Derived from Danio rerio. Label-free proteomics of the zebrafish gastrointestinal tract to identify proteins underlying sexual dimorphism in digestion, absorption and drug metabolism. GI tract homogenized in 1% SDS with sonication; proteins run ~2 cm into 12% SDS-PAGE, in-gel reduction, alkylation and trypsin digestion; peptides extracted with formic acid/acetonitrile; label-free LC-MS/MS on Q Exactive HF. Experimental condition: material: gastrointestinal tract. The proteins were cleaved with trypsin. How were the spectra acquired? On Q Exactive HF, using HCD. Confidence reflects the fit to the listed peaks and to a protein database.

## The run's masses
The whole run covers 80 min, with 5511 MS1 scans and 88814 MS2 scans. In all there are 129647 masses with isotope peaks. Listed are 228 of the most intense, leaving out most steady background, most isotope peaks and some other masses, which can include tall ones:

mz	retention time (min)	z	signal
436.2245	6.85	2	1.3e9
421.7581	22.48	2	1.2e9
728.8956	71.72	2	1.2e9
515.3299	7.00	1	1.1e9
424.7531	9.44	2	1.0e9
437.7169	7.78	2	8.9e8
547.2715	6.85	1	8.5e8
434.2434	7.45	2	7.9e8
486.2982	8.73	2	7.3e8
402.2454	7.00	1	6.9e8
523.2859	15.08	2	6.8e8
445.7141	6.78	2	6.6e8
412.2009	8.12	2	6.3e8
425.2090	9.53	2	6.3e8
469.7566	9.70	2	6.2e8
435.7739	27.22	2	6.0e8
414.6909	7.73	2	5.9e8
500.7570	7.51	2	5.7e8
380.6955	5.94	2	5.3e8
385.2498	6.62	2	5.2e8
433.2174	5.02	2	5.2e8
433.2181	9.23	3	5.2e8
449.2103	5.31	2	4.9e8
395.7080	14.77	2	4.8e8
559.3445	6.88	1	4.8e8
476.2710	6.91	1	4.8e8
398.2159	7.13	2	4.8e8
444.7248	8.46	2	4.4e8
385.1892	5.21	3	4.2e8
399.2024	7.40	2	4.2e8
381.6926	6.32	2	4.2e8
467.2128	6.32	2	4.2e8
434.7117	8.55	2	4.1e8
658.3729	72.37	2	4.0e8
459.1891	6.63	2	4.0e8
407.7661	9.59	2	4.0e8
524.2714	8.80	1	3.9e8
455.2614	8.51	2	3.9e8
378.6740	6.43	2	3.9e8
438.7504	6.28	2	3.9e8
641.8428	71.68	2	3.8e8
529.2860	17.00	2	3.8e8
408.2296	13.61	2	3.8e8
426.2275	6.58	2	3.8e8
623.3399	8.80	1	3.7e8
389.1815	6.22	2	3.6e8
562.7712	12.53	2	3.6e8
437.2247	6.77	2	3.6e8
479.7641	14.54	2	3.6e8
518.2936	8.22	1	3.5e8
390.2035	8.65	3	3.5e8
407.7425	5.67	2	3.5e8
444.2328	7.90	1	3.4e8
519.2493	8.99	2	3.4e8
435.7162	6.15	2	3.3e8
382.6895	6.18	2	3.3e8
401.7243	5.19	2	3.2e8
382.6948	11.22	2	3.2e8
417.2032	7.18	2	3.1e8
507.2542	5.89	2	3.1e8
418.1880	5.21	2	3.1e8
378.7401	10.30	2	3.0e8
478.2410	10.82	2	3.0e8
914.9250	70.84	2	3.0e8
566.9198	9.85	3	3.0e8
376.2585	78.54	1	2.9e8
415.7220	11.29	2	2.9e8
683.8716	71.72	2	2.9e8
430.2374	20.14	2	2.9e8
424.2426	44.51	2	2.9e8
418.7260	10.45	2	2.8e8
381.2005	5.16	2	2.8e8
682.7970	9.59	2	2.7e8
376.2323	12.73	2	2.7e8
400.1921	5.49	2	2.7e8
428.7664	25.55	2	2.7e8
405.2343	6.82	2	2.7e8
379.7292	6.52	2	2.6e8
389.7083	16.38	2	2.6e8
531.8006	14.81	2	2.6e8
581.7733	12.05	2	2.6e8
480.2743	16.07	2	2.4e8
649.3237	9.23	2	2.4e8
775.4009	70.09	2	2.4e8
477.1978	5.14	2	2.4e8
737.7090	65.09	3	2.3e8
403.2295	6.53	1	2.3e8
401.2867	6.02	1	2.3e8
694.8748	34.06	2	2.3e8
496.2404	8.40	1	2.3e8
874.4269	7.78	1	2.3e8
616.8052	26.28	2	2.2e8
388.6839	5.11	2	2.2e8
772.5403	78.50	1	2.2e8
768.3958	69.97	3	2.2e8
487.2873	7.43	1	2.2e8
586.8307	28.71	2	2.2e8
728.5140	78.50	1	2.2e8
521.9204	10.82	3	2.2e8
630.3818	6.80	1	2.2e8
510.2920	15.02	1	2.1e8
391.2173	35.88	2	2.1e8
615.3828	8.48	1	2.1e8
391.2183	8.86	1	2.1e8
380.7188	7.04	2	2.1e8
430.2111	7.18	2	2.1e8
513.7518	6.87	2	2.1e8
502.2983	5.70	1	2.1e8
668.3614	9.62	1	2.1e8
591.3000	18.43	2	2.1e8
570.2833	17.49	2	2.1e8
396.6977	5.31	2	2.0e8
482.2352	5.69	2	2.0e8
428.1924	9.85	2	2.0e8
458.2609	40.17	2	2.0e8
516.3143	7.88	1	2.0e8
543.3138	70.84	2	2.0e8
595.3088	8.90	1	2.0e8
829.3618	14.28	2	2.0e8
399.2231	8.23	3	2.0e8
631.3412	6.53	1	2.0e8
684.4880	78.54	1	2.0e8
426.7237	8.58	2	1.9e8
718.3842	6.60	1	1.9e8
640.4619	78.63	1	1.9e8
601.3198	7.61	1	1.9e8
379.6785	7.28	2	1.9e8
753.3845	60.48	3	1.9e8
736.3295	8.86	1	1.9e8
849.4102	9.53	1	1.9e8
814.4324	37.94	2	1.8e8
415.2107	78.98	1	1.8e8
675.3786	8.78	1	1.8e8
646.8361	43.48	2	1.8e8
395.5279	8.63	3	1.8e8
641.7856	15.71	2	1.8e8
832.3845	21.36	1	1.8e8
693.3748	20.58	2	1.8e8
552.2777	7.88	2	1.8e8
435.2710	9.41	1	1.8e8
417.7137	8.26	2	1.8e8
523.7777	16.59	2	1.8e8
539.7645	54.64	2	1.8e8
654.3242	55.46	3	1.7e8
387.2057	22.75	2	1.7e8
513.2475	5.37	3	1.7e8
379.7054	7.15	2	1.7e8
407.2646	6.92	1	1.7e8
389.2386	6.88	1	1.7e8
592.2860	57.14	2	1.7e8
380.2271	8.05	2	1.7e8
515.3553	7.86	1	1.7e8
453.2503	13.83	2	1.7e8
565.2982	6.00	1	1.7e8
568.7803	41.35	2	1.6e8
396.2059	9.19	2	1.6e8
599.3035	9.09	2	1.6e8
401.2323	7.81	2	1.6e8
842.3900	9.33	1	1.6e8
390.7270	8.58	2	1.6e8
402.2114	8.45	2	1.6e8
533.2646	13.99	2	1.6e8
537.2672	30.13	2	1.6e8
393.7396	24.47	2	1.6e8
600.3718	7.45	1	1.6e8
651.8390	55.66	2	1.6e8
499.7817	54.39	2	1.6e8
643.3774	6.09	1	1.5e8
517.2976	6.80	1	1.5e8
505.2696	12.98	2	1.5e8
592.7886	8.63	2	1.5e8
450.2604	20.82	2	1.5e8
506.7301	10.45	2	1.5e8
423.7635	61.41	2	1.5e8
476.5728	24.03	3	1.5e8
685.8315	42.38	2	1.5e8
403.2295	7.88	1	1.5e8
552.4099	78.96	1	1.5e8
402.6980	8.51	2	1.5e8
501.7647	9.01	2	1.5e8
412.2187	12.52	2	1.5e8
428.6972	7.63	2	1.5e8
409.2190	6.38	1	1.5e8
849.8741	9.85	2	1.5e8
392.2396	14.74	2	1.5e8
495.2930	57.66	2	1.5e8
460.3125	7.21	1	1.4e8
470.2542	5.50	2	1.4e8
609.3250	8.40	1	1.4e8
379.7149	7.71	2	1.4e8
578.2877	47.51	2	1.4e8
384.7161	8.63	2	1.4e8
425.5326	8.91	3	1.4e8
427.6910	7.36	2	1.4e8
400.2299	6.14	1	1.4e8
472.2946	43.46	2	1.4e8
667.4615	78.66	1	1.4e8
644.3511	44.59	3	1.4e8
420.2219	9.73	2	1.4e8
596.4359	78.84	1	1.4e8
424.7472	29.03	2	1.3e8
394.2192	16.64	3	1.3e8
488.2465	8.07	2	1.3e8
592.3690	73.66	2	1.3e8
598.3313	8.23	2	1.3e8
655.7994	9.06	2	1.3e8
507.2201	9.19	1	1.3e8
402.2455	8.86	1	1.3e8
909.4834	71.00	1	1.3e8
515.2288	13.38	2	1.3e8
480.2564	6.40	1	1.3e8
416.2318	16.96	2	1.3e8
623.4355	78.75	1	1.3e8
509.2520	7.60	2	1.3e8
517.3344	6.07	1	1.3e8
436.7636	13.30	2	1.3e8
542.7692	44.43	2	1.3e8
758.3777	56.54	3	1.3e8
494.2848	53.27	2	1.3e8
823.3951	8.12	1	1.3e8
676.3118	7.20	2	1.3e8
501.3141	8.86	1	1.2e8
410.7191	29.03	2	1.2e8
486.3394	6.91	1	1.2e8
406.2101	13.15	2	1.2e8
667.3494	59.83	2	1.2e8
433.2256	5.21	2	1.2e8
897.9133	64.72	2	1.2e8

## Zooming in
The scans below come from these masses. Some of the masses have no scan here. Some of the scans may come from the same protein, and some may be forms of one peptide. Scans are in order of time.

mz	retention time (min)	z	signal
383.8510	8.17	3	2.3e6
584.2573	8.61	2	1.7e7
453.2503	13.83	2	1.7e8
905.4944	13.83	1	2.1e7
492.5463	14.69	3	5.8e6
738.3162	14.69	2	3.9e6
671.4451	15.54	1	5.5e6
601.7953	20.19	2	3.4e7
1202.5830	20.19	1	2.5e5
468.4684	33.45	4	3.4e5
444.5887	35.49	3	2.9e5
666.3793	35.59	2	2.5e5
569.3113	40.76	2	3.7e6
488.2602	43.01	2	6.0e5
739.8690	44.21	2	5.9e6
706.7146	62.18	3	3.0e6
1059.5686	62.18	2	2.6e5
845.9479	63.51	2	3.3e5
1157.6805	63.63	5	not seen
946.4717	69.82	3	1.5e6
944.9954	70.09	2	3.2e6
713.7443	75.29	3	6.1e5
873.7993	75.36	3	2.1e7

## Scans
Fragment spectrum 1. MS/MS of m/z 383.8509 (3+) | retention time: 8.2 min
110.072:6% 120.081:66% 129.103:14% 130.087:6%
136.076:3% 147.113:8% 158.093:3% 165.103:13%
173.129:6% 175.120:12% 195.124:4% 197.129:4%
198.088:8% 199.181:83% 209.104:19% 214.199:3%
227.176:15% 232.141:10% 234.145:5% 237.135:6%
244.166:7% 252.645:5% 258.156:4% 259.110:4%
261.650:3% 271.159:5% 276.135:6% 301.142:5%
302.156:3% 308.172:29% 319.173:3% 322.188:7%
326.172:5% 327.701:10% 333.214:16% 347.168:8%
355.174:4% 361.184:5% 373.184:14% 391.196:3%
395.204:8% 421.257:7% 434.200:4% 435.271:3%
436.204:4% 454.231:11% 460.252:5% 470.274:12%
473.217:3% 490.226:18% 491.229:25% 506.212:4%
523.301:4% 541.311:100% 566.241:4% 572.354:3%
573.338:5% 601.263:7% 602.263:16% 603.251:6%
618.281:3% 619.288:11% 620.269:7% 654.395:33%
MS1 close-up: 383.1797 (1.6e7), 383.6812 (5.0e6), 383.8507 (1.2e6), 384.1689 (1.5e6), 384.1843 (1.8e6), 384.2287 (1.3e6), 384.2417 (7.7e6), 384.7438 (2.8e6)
Identified fragments: none
Interpretation: no peptide assigned

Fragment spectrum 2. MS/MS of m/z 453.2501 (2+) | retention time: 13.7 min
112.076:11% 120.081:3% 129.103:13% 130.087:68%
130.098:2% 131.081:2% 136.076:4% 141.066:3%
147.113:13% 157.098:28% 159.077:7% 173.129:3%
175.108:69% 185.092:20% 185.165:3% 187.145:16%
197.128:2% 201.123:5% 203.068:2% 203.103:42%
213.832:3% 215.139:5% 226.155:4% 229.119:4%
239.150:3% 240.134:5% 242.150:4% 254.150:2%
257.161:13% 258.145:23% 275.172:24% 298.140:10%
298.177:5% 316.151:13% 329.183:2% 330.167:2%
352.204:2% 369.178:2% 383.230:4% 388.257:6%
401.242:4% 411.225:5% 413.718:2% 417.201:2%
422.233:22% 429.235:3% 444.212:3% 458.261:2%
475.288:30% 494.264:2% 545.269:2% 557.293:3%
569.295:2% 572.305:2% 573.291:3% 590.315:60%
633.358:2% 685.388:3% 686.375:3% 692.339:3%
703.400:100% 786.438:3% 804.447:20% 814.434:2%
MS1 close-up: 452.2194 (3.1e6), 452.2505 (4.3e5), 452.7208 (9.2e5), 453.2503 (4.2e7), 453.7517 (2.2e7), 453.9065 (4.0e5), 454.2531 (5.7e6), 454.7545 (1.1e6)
Identified fragments: 129.103 [y1-18] | 130.087 [y1-17] | 147.113 [y1] | 173.129 [SI-28 internal] | 175.108 [a2] | 185.092 [b2-18] | 187.145 [TL-28 internal] | 197.128 [TL-18 internal] | 201.123 [SI internal] | 203.068 [DS internal] | 203.103 [b2] | 215.139 [TL internal] | 229.119 [LD internal] | 242.150 [IQ internal] | 257.161 [y2-18] | 258.145 [y2-17] | 275.172 [y2] | 298.140 [LDS-18 internal] | 298.177 [b3-18] | 316.151 [LDS internal] | 329.183 [SIQ internal] | 330.167 [TLD internal] | 352.204 [y6^2] | 388.257 [y3] | 417.201 [TLDS internal] | 429.235 [LDSI internal] | 444.212 [DSIQ internal] | 458.261 [y4-17] | 475.288 [y4] | 572.305 [y5-18] | 573.291 [y5-17] | 590.315 [y5] | 685.388 [y6-18] | 686.375 [y6-17] | 703.400 [y6] | 786.438 [y7-18] | 804.447 [y7]
Interpretation: TTLDSIQK (99%)

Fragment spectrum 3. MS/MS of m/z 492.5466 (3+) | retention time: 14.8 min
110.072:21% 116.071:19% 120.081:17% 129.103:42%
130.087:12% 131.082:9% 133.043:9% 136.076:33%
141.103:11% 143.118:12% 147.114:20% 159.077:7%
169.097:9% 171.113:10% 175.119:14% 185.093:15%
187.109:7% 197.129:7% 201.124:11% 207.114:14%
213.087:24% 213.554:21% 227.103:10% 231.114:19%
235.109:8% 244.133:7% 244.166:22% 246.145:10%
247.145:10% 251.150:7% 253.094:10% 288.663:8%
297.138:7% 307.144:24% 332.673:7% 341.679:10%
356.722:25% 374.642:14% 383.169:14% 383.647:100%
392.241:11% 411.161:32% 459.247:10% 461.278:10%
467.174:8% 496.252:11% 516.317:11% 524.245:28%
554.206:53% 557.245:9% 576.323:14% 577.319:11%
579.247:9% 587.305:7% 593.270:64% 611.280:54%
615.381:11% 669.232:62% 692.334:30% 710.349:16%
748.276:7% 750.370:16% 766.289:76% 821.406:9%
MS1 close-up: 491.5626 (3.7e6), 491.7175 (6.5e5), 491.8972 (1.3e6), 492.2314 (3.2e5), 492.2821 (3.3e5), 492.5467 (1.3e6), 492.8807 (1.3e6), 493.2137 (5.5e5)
Identified fragments: 110.072 [imm. H] | 129.103 [y1-18] | 130.087 [y1-17] | 131.082 [a2] | 133.043 [imm. C(cam)] | 147.114 [y1] | 159.077 [b2] | 169.097 [SV-18 internal] | 185.093 [PD-28 internal] | 187.109 [SV internal] | 197.129 [VP internal] | 201.124 [IS internal] | 213.087 [PD internal] | 251.150 [HI internal] | 253.094 [DH internal] | 297.138 [b6-18^2] | 307.144 [y2] | 374.642 [y6-18^2] | 383.169 [a4] | 383.647 [y6^2] | 411.161 [b4] | 467.174 [y3] | 496.252 [a5] | 524.245 [b5] | 554.206 [y4] | 593.270 [b6-18] | 611.280 [b6] | 669.232 [y5] | 692.334 [b7-18] | 710.349 [b7] | 748.276 [y6-18] | 766.289 [y6]
Interpretation: SADHISVPDSC(+57.02)C(+57.02)K (99%)

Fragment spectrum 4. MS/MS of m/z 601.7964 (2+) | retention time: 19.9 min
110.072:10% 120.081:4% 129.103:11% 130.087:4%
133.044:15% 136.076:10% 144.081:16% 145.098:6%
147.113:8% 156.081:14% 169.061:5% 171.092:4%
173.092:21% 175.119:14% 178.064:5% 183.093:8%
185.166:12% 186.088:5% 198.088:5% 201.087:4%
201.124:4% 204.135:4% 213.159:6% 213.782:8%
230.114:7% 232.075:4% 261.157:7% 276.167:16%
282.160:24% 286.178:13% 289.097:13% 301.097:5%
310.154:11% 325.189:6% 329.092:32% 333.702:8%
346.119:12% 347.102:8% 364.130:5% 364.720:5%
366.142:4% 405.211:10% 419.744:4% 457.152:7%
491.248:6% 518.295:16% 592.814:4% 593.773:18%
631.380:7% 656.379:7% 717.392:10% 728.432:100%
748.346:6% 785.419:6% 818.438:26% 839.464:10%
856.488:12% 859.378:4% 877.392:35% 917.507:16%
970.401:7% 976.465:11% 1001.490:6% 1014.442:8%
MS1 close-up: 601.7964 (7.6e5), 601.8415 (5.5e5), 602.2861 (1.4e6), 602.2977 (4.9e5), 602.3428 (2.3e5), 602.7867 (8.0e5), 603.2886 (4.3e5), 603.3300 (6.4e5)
Identified fragments: 133.044 [imm. C(cam)] | 169.061 [b2-18] | 175.119 [y1] | 276.167 [y2] | 329.092 [b3-18] | 346.119 [GC(+57.02)Q internal] | 347.102 [b3] | 364.720 [y6^2] | 405.211 [y3] | 419.744 [y7-18^2] | 457.152 [b4-18] | 518.295 [y4] | 631.380 [y5] | 728.432 [y6] | 839.464 [y7-17] | 856.488 [y7]
Interpretation: EGC(+57.02)QPILETR (99%)

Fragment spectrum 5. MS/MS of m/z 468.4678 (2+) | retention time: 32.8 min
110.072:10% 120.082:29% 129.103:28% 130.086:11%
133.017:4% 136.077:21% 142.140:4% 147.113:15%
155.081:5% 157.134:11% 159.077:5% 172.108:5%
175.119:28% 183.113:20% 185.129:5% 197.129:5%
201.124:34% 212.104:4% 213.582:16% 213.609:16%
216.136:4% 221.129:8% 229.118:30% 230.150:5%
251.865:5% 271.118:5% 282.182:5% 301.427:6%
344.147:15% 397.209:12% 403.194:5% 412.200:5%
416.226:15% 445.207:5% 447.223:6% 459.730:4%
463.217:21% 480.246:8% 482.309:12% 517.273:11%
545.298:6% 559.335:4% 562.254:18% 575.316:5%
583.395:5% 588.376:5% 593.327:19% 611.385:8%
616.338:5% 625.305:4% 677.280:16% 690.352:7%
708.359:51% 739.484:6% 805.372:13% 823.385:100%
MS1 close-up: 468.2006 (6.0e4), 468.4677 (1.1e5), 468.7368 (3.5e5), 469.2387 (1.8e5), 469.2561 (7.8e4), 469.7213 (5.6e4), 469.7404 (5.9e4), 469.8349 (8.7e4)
Identified fragments: none
Interpretation: not identified

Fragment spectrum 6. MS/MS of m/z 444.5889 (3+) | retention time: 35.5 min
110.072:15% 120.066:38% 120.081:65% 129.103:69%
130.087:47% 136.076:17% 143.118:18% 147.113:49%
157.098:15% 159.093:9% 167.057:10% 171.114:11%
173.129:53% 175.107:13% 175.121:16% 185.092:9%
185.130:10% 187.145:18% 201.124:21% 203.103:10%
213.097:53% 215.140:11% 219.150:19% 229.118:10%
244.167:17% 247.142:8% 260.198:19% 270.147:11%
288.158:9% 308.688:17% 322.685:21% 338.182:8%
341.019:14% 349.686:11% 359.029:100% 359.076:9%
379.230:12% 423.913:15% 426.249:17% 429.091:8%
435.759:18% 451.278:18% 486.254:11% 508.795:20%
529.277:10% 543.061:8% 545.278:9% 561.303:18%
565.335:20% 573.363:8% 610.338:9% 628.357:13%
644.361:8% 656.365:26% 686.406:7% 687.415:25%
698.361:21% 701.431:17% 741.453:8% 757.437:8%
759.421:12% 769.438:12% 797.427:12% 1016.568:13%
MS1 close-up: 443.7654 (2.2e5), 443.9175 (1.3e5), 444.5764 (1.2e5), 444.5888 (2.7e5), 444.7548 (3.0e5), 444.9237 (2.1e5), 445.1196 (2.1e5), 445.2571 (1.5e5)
Relative to scan 2, the neutral mass is about 426.26 Da heavier. The peaks in common include scan 2's b2 and y1. Shifted by that mass, divided by the ion's charge: that scan's y2 to 701.431 (y5 here), y5 to 1016.568 (y8 here), y6^2 to 565.335 (y9^2 here).
Identified fragments: 129.103 [y1-18] | 130.087 [y1-17] | 147.113 [y1] | 175.107 [a2] | 185.092 [b2-18] | 203.103 [b2] | 260.198 [y2] | 451.278 [y7^2] | 508.795 [y8^2] | 565.335 [y9^2] | 701.431 [y5] | 1016.568 [y8]
Interpretation: TTLDSIQK(+57.02)QLK (75%) or anything else (25%)

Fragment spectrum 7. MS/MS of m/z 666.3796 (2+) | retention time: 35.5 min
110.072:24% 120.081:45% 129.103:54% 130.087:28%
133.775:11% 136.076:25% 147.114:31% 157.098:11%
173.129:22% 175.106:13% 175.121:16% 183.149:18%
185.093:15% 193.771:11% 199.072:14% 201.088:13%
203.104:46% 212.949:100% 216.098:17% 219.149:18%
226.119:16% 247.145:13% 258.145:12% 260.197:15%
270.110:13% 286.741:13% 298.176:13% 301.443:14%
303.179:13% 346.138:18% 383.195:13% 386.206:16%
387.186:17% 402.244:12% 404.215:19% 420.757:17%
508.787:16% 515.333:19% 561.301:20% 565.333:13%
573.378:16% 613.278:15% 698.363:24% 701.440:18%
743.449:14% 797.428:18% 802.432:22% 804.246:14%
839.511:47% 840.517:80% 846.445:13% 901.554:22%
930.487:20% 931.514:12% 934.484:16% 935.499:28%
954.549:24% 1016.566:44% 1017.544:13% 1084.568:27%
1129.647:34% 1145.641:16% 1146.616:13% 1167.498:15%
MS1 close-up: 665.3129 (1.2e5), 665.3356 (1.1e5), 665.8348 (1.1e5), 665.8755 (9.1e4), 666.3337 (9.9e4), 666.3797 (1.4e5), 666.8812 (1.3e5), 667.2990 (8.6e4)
Relative to scan 2, the neutral mass is about 426.26 Da heavier. The peaks in common include scan 2's b2 and y1. Shifted by that mass, divided by the ion's charge: scan 2's y2 to 701.440 (y5 here), y4 to 901.554 (y7 here), y5 to 1016.566 (y8 here), y6 to 1129.647 (y9 here), y6^2 to 565.333 (y9^2 here).
Identified fragments: 129.103 [y1-18] | 130.087 [y1-17] | 147.114 [y1] | 175.106 [a2] | 185.093 [b2-18] | 203.104 [b2] | 260.197 [y2] | 298.176 [b3-18] | 508.787 [y8^2] | 565.333 [y9^2] | 573.378 [y4] | 701.440 [y5] | 901.554 [y7] | 1016.566 [y8] | 1129.647 [y9]
Interpretation: TTLDSIQK(+57.02)QLK (75%) or anything else (25%)

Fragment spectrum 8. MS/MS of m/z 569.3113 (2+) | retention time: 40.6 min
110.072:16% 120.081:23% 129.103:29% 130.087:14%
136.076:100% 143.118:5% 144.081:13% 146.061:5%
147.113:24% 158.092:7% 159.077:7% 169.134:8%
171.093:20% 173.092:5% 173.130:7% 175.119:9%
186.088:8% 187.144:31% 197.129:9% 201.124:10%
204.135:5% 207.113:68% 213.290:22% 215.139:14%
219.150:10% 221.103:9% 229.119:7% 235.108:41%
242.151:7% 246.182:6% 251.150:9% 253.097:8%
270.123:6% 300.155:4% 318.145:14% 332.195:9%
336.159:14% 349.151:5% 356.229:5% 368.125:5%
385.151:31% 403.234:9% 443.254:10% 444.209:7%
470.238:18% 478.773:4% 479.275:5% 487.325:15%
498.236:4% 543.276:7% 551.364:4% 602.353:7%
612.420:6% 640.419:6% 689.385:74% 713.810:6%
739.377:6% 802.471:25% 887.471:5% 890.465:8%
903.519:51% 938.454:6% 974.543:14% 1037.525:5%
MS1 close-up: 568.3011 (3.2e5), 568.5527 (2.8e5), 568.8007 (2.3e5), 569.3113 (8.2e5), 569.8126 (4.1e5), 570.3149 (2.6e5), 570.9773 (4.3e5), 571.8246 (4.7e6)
Identified fragments: 129.103 [y1-18] | 130.087 [y1-17] | 136.076 [imm. Y] | 147.113 [y1] | 173.092 [AT internal] | 187.144 [TL-28 internal] | 197.129 [TL-18 internal] | 201.124 [VE-28 internal] | 207.113 [a2] | 215.139 [TL internal] | 229.119 [VE internal] | 235.108 [b2] | 318.145 [b3-18] | 336.159 [b3] | 443.254 [y4-18] | 444.209 [EDAK internal] | 478.773 [y9-18^2] | 479.275 [y9-17^2] | 689.385 [y6] | 802.471 [y7] | 903.519 [y8] | 974.543 [y9]
Interpretation: YATLVEDAKK (98%)

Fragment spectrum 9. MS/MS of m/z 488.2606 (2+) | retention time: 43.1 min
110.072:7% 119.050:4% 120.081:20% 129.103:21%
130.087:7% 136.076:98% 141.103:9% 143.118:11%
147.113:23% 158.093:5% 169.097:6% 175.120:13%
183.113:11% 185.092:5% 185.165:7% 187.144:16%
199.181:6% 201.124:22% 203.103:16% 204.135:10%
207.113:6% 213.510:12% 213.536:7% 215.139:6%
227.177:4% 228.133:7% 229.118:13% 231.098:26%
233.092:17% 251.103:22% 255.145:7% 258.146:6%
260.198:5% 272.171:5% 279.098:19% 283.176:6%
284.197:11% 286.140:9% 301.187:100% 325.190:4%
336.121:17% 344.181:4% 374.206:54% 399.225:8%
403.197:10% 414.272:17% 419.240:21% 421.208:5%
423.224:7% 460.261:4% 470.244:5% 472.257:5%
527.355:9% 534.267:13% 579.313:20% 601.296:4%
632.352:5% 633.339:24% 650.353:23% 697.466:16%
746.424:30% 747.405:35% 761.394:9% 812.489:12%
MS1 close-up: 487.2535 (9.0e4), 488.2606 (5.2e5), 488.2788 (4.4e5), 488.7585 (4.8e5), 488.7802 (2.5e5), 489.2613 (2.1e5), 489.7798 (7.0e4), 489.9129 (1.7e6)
Identified fragments: 120.081 [imm. F] | 129.103 [y1-18] | 130.087 [y1-17] | 147.113 [y1] | 201.124 [a2] | 228.133 [AGV internal] | 229.118 [b2] | 258.146 [y2-18] | 374.206 [y7^2] | 423.224 [y3] | 472.257 [PAGVF internal] | 579.313 [y5] | 601.296 [PAGVFE internal] | 650.353 [y6] | 747.405 [y7]
Interpretation: LDPAGVFEK (99%)
Looks chimeric with: YDGIILPGK/2 at m/z 488.28, with 204.135 [y2] | 279.098 [b2] | 301.187 [y3] | 336.121 [b3] | 414.272 [y4] | 527.355 [y5] | 697.466 [y7] | 812.489 [y8]

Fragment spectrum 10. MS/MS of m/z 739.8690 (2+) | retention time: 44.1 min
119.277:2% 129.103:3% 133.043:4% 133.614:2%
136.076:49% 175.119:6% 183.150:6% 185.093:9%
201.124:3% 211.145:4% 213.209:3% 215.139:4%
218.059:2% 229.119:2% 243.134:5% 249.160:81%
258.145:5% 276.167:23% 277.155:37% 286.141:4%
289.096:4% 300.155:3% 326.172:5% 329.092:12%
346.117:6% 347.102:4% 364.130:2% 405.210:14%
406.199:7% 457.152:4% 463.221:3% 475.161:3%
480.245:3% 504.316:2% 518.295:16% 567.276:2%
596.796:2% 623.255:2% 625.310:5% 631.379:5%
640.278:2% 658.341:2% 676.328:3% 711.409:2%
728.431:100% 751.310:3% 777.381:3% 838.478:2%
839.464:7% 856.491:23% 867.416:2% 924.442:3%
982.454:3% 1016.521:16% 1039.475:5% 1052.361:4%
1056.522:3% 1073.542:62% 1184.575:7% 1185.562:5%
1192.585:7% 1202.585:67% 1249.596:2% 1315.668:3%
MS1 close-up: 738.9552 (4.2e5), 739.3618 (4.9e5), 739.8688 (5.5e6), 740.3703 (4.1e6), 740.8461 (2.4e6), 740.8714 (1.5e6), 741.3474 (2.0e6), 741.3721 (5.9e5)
Relative to scan 4, the neutral mass is about 276.15 Da heavier. Recurring here: that scan's y1, y2, y3, y4, y5, y6 and y7. Shifted by that mass: scan 4's b3 to 623.255 (b5 here).
Identified fragments: 133.043 [imm. C(cam)] | 136.076 [imm. Y] | 175.119 [y1] | 183.150 [PI-28 internal] | 211.145 [PI internal] | 215.139 [LE-28 internal] | 218.059 [GC(+57.02) internal] | 243.134 [LE internal] | 249.160 [a2] | 276.167 [y2] | 277.155 [b2] | 289.096 [C(+57.02)Q internal] | 300.155 [LEG internal] | 329.092 [EGC(+57.02)-18 internal] | 346.117 [GC(+57.02)Q internal] | 347.102 [EGC(+57.02) internal] | 405.210 [y3] | 406.199 [b3] | 463.221 [b4] | 475.161 [EGC(+57.02)Q internal] | 518.295 [y4] | 623.255 [b5] | 631.379 [y5] | 658.341 [y11^2] | 711.409 [y6-17] | 728.431 [y6] | 751.310 [b6] | 838.478 [y7-18] | 839.464 [y7-17] | 856.491 [y7] | 1016.521 [y8] | 1056.522 [b9-18] | 1073.542 [y9] | 1184.575 [y10-18] | 1185.562 [b10-18] | 1202.585 [y10] | 1315.668 [y11]
Interpretation: YLEGC(+57.02)QPILETR (99%)

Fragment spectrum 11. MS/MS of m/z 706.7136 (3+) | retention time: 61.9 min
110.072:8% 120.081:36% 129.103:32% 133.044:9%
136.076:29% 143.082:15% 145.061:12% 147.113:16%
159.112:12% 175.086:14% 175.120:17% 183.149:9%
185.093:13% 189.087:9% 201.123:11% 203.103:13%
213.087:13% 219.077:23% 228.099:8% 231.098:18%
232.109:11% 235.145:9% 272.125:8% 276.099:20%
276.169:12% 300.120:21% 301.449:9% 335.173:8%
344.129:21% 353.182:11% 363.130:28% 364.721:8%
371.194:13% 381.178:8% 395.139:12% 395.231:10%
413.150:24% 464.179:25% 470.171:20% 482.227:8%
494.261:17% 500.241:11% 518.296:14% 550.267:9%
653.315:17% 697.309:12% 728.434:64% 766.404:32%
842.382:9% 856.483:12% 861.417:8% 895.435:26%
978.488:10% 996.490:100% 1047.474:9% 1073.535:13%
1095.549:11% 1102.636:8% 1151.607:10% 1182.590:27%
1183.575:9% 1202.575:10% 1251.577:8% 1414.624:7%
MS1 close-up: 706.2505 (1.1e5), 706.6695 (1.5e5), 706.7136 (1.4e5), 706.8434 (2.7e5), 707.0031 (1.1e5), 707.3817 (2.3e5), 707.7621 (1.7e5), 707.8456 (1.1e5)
Relative to scan 10, the neutral mass is about 639.40 Da heavier. Recurring here: scan 10's y1, y2, y4, y6, y7, y9 and y10. Moved by the same mass: that scan's b4 to 1102.636 (b10 here).
Identified fragments: 133.044 [imm. C(cam)] | 136.076 [imm. Y] | 175.120 [y1] | 276.169 [y2] | 364.721 [y6^2] | 518.296 [y4] | 728.434 [y6] | 856.483 [y7] | 1073.535 [y9] | 1102.636 [b10] | 1202.575 [y10]
Interpretation: TKPTVIYLEGC(+57.02)QPILETR (90%)

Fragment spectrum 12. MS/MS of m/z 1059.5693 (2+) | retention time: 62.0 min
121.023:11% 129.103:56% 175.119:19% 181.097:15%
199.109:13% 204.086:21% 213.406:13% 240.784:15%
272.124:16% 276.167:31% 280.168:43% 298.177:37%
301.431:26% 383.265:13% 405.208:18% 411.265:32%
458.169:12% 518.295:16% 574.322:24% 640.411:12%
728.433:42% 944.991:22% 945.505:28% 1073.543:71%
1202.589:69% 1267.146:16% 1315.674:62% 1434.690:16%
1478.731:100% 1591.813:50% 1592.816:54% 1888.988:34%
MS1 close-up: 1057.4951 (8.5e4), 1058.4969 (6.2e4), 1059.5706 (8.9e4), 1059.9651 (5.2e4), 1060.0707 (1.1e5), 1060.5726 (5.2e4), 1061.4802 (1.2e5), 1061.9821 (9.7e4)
The same neutral mass as scan 11, in a different charge state and at about the same time. Recurring here: scan 11's y1, y2, y4, y6, y9 and y10.
Identified fragments: 175.119 [y1] | 181.097 [PT-18 internal] | 199.109 [PT internal] | 276.167 [y2] | 280.168 [PTV-18 internal] | 298.177 [PTV internal] | 405.208 [y3] | 518.295 [y4] | 574.322 [PTVIY internal] | 640.411 [b6] | 728.433 [y6] | 944.991 [y16^2] | 1073.543 [y9] | 1202.589 [y10] | 1315.674 [y11] | 1478.731 [y12] | 1591.813 [y13] | 1592.816 [y13 13C] | 1888.988 [y16]
Interpretation: TKPTVIYLEGC(+57.02)QPILETR (98%)

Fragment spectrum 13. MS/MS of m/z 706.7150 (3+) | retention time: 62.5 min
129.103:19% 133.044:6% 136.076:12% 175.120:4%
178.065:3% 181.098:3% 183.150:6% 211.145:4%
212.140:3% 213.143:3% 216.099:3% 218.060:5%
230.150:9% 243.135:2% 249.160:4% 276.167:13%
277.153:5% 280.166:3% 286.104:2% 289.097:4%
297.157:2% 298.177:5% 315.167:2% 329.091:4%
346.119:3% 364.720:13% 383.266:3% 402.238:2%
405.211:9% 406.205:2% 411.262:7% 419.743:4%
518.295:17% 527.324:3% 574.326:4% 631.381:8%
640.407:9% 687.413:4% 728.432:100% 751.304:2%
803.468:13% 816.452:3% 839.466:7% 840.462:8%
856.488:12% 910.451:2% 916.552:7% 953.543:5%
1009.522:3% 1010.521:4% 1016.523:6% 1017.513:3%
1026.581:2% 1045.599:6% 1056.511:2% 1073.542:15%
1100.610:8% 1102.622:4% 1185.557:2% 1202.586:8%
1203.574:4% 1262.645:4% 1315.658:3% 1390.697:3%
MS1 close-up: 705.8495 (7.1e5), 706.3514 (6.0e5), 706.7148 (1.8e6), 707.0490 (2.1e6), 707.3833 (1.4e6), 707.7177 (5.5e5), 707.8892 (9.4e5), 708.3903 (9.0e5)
The same neutral mass as scan 12, in a different charge state. Shared peaks include scan 12's b6, y1, y2, y3, y4, y6, y9 and y10.
Identified fragments: 133.044 [imm. C(cam)] | 136.076 [imm. Y] | 175.120 [y1] | 183.150 [PI-28 internal] | 211.145 [PI internal] | 212.140 [b2-18] | 218.060 [GC(+57.02) internal] | 230.150 [b2] | 243.135 [LE internal] | 249.160 [IY-28 internal] | 276.167 [y2] | 277.153 [IY internal] | 280.166 [PTV-18 internal] | 289.097 [C(+57.02)Q internal] | 298.177 [PTV internal] | 346.119 [GC(+57.02)Q internal] | 364.720 [y6^2] | 402.238 [b7^2] | 405.211 [y3] | 411.262 [PTVI internal] | 419.743 [y7-18^2] | 518.295 [y4] | 527.324 [b5] | 574.326 [PTVIY internal] | 631.381 [y5] | 640.407 [b6] | 687.413 [PTVIYL internal] | 728.432 [y6] | 803.468 [b7] | 839.466 [y7-17] | 856.488 [y7] | 916.552 [b8] | 1016.523 [y8] | 1045.599 [b9] | 1056.511 [y9-17] | 1073.542 [y9] | 1102.622 [b10] | 1185.557 [y10-17] | 1202.586 [y10] | 1262.645 [b11] | 1390.697 [b12]
Interpretation: TKPTVIYLEGC(+57.02)QPILETR (98%)

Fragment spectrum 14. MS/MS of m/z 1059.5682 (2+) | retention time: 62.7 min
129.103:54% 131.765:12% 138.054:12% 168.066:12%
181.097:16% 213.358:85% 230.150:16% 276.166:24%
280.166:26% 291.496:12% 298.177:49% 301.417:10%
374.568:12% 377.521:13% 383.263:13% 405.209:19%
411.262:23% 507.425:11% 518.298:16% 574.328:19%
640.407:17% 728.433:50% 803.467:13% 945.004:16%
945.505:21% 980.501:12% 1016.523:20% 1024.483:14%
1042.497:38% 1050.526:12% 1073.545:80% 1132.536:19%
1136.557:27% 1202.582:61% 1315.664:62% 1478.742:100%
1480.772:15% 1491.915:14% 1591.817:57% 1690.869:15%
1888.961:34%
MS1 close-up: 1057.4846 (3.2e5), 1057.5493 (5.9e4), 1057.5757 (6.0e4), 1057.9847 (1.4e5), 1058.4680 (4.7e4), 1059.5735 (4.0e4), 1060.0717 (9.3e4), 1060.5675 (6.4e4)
The same neutral mass as scan 13, at another charge and at about the same time. Shared peaks include that scan's b7, y2, y3, y4, y6, y8, y9 and y10.
Identified fragments: 230.150 [b2] | 276.166 [y2] | 280.166 [PTV-18 internal] | 298.177 [PTV internal] | 405.209 [y3] | 411.262 [PTVI internal] | 518.298 [y4] | 574.328 [PTVIY internal] | 640.407 [b6] | 728.433 [y6] | 803.467 [b7] | 945.004 [y16^2] | 945.505 [y16^2 13C] | 1016.523 [y8] | 1073.545 [y9] | 1202.582 [y10] | 1315.664 [y11] | 1478.742 [y12] | 1591.817 [y13] | 1690.869 [y14] | 1888.961 [y16]
Interpretation: TKPTVIYLEGC(+57.02)QPILETR (98%)

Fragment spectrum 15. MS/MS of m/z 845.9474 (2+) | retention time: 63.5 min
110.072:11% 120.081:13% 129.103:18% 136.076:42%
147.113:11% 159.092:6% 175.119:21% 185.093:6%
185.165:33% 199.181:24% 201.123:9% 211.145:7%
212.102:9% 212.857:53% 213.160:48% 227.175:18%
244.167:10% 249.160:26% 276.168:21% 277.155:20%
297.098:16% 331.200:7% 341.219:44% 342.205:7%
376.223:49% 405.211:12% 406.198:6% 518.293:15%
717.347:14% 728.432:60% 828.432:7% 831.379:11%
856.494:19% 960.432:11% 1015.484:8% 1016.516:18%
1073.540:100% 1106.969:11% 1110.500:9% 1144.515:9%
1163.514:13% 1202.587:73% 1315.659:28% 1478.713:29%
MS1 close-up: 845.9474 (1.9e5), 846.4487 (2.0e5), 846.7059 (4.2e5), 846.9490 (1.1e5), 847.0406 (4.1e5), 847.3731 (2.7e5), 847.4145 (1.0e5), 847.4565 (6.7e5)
Against scan 10, this peptide measures about 212.16 Da heavier. Recurring here: scan 10's y3, y4, y6, y7, y8, y9, y10 and y11.
Identified fragments: 136.076 [imm. Y] | 175.119 [y1] | 185.165 [a2] | 199.181 [IL-28 internal] | 211.145 [PI internal] | 213.160 [b2] | 227.175 [IL internal] | 249.160 [IY-28 internal] | 276.168 [y2] | 277.155 [IY internal] | 376.223 [b3] | 405.211 [y3] | 406.198 [YLE internal] | 518.293 [y4] | 728.432 [y6] | 856.494 [y7] | 1016.516 [y8] | 1073.540 [y9] | 1202.587 [y10] | 1315.659 [y11] | 1478.713 [y12]
Interpretation: VIYLEGC(+57.02)QPILETR (99%)

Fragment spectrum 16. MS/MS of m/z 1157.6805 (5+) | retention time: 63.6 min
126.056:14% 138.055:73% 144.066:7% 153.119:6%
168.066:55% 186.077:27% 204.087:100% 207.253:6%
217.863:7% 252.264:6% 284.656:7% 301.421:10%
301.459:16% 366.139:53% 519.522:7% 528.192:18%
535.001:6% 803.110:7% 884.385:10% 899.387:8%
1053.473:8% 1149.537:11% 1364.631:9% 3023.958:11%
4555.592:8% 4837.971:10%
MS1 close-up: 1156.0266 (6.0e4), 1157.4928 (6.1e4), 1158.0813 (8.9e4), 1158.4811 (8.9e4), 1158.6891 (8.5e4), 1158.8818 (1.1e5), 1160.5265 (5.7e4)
Identified fragments: none
Interpretation: not identified

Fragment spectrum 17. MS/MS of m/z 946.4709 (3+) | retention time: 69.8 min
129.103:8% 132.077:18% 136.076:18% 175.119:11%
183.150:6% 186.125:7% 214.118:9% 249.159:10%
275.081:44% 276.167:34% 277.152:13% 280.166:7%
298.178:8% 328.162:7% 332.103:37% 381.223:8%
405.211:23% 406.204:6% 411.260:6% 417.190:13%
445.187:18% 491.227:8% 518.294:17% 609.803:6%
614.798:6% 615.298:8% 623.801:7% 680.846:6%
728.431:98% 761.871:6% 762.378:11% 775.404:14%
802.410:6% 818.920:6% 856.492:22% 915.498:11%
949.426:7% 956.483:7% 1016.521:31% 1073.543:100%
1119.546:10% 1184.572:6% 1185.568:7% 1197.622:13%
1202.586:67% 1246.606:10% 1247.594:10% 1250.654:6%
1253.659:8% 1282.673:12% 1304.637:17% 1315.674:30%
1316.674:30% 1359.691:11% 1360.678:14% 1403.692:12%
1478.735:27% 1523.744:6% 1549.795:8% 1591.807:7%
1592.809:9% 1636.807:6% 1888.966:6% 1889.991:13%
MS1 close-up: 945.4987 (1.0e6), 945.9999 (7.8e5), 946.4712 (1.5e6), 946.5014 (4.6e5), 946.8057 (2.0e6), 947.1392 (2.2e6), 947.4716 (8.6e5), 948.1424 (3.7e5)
Compared with scan 12, the neutral mass is about 719.27 Da heavier. Recurring here: scan 12's y3, y4, y6, y9, y10, y11, y12 and y13.
Identified fragments: 136.076 [imm. Y] | 175.119 [y1] | 275.081 [b2] | 276.167 [y2] | 280.166 [PTV-18 internal] | 298.178 [PTV internal] | 332.103 [b3] | 405.211 [y3] | 411.260 [PTVI internal] | 417.190 [a4] | 445.187 [b4] | 518.294 [y4] | 614.798 [b12-18^2] | 615.298 [b12-18^2 13C] | 623.801 [b12^2] | 728.431 [y6] | 761.871 [b14^2] | 762.378 [b14^2 13C] | 856.492 [y7] | 949.426 [b9] | 1016.521 [y8] | 1073.543 [y9] | 1184.572 [y10-18] | 1185.568 [y10-17] | 1202.586 [y10] | 1253.659 [y22^2] | 1315.674 [y11] | 1316.674 [y11 13C] | 1478.735 [y12] | 1591.807 [y13] | 1592.809 [y13 13C]
Interpretation: NC(+57.02)GIGAM(+15.99)TKPTVIYLEGC(+57.02)QPILETR (99%)
Looks chimeric with: NVNYVNAYAEFVEPHK/2 at m/z 947.46, with 214.118 [b2] | 328.162 [b3] | 381.223 [y3] | 491.227 [b4] | 956.483 [y8] | 1119.546 [y9] | 1304.637 [y11] | 1403.692 [y12]

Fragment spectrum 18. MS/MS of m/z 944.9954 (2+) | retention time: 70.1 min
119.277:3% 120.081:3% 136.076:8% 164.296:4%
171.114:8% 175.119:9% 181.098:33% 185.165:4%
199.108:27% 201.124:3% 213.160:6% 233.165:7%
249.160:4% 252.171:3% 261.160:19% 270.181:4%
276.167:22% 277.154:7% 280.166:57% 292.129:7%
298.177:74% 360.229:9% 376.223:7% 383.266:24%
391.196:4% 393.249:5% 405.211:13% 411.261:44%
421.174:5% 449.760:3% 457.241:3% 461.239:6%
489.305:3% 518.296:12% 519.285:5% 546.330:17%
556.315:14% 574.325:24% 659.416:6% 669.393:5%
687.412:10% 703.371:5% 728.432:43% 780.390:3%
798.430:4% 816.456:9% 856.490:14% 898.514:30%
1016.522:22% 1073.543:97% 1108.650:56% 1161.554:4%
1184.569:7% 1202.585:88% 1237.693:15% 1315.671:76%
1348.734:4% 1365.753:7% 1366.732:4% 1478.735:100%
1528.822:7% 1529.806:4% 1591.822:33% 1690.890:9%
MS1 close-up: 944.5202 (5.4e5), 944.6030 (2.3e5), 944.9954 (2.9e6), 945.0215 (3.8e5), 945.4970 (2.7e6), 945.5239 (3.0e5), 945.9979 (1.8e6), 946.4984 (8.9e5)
Relative to scan 15, the neutral mass is about 198.10 Da heavier. Shared peaks include that scan's y4, y6, y7, y8, y9, y10, y11 and y12. Shifted by that mass: scan 15's b2 to 411.261 (b4 here), b3 to 574.325 (b5 here).
Identified fragments: 136.076 [imm. Y] | 171.114 [a2] | 175.119 [y1] | 181.098 [b2-18] | 185.165 [VI-28 internal] | 199.108 [b2] | 201.124 [TV internal] | 213.160 [VI internal] | 249.160 [IY-28 internal] | 270.181 [a3] | 276.167 [y2] | 277.154 [IY internal] | 280.166 [b3-18] | 298.177 [b3] | 376.223 [VIY internal] | 383.266 [a4] | 393.249 [b4-18] | 405.211 [y3] | 411.261 [b4] | 489.305 [VIYL internal] | 518.296 [y4] | 519.285 [IYLE internal] | 546.330 [a5] | 556.315 [b5-18] | 574.325 [b5] | 659.416 [a6] | 669.393 [b6-18] | 687.412 [b6] | 728.432 [y6] | 816.456 [b7] | 856.490 [y7] | 1016.522 [y8] | 1073.543 [y9] | 1161.554 [b10] | 1184.569 [y10-18] | 1202.585 [y10] | 1315.671 [y11] | 1478.735 [y12] | 1591.822 [y13] | 1690.890 [y14]
Interpretation: PTVIYLEGC(+57.02)QPILETR (99%)

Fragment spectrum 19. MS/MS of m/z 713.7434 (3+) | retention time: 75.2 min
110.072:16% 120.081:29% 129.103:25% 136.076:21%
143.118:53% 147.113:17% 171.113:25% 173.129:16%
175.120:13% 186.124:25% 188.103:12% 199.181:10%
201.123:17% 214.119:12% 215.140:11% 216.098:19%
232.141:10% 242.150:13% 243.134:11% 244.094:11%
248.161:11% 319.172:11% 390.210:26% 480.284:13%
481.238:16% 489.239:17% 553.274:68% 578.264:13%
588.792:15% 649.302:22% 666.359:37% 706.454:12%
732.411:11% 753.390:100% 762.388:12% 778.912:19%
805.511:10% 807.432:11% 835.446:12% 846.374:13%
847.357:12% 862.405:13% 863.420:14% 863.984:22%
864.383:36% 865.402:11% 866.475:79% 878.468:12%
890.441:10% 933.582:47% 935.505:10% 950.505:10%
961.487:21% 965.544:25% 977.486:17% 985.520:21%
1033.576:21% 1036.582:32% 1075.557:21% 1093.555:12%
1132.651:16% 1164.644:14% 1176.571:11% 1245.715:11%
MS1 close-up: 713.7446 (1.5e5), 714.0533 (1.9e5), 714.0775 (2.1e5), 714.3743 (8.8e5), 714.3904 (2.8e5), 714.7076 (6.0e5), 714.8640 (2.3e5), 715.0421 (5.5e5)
Identified fragments: 110.072 [imm. H] | 129.103 [y1-18] | 136.076 [imm. Y] | 147.113 [y1] | 480.284 [y4] | 706.454 [y6] | 805.511 [y7] | 807.432 [b7] | 878.468 [b8] | 933.582 [y9] | 935.505 [b9] | 1075.557 [b11-18] | 1093.555 [b11]
Interpretation: VINHETIAGASIGAVIIYAVK (90%)

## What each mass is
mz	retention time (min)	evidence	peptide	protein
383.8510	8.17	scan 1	not assigned	-
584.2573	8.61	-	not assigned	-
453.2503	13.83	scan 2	TTLDSIQK	cd63
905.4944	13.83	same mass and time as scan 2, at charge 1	TTLDSIQK	cd63
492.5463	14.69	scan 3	SADHISVPDSC(+57.02)C(+57.02)K	cd63
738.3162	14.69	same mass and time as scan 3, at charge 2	SADHISVPDSC(+57.02)C(+57.02)K	cd63
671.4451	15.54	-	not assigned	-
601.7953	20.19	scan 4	EGC(+57.02)QPILETR	cd63
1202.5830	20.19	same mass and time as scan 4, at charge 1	EGC(+57.02)QPILETR	cd63
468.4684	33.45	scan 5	not assigned	-
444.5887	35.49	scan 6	TTLDSIQK(+57.02)QLK (uncertain)	cd63, if the peptide is right
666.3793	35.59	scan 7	TTLDSIQK(+57.02)QLK (uncertain)	cd63, if the peptide is right
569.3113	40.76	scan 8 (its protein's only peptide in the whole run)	YATLVEDAKK	cngk (rests on one peptide)
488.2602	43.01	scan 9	LDPAGVFEK	decr1
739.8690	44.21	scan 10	YLEGC(+57.02)QPILETR	cd63
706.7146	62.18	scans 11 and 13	TKPTVIYLEGC(+57.02)QPILETR	cd63
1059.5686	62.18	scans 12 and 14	TKPTVIYLEGC(+57.02)QPILETR	cd63
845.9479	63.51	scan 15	VIYLEGC(+57.02)QPILETR	cd63
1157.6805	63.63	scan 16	not assigned	-
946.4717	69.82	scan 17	NC(+57.02)GIGAM(+15.99)TKPTVIYLEGC(+57.02)QPILETR	cd63
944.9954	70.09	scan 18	PTVIYLEGC(+57.02)QPILETR	cd63
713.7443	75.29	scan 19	VINHETIAGASIGAVIIYAVK	atp5pb
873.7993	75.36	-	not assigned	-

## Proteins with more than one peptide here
- Scans 2, 3, 4, 10, 11, 12, 13, 14, 15, 17 and 18: 8 peptides of Tetraspanin (cd63, Q6P2T9). These scans cover residues 132-139, 156-168 and 173-197 of its 237 residues. Scans 6 and 7 may belong here too.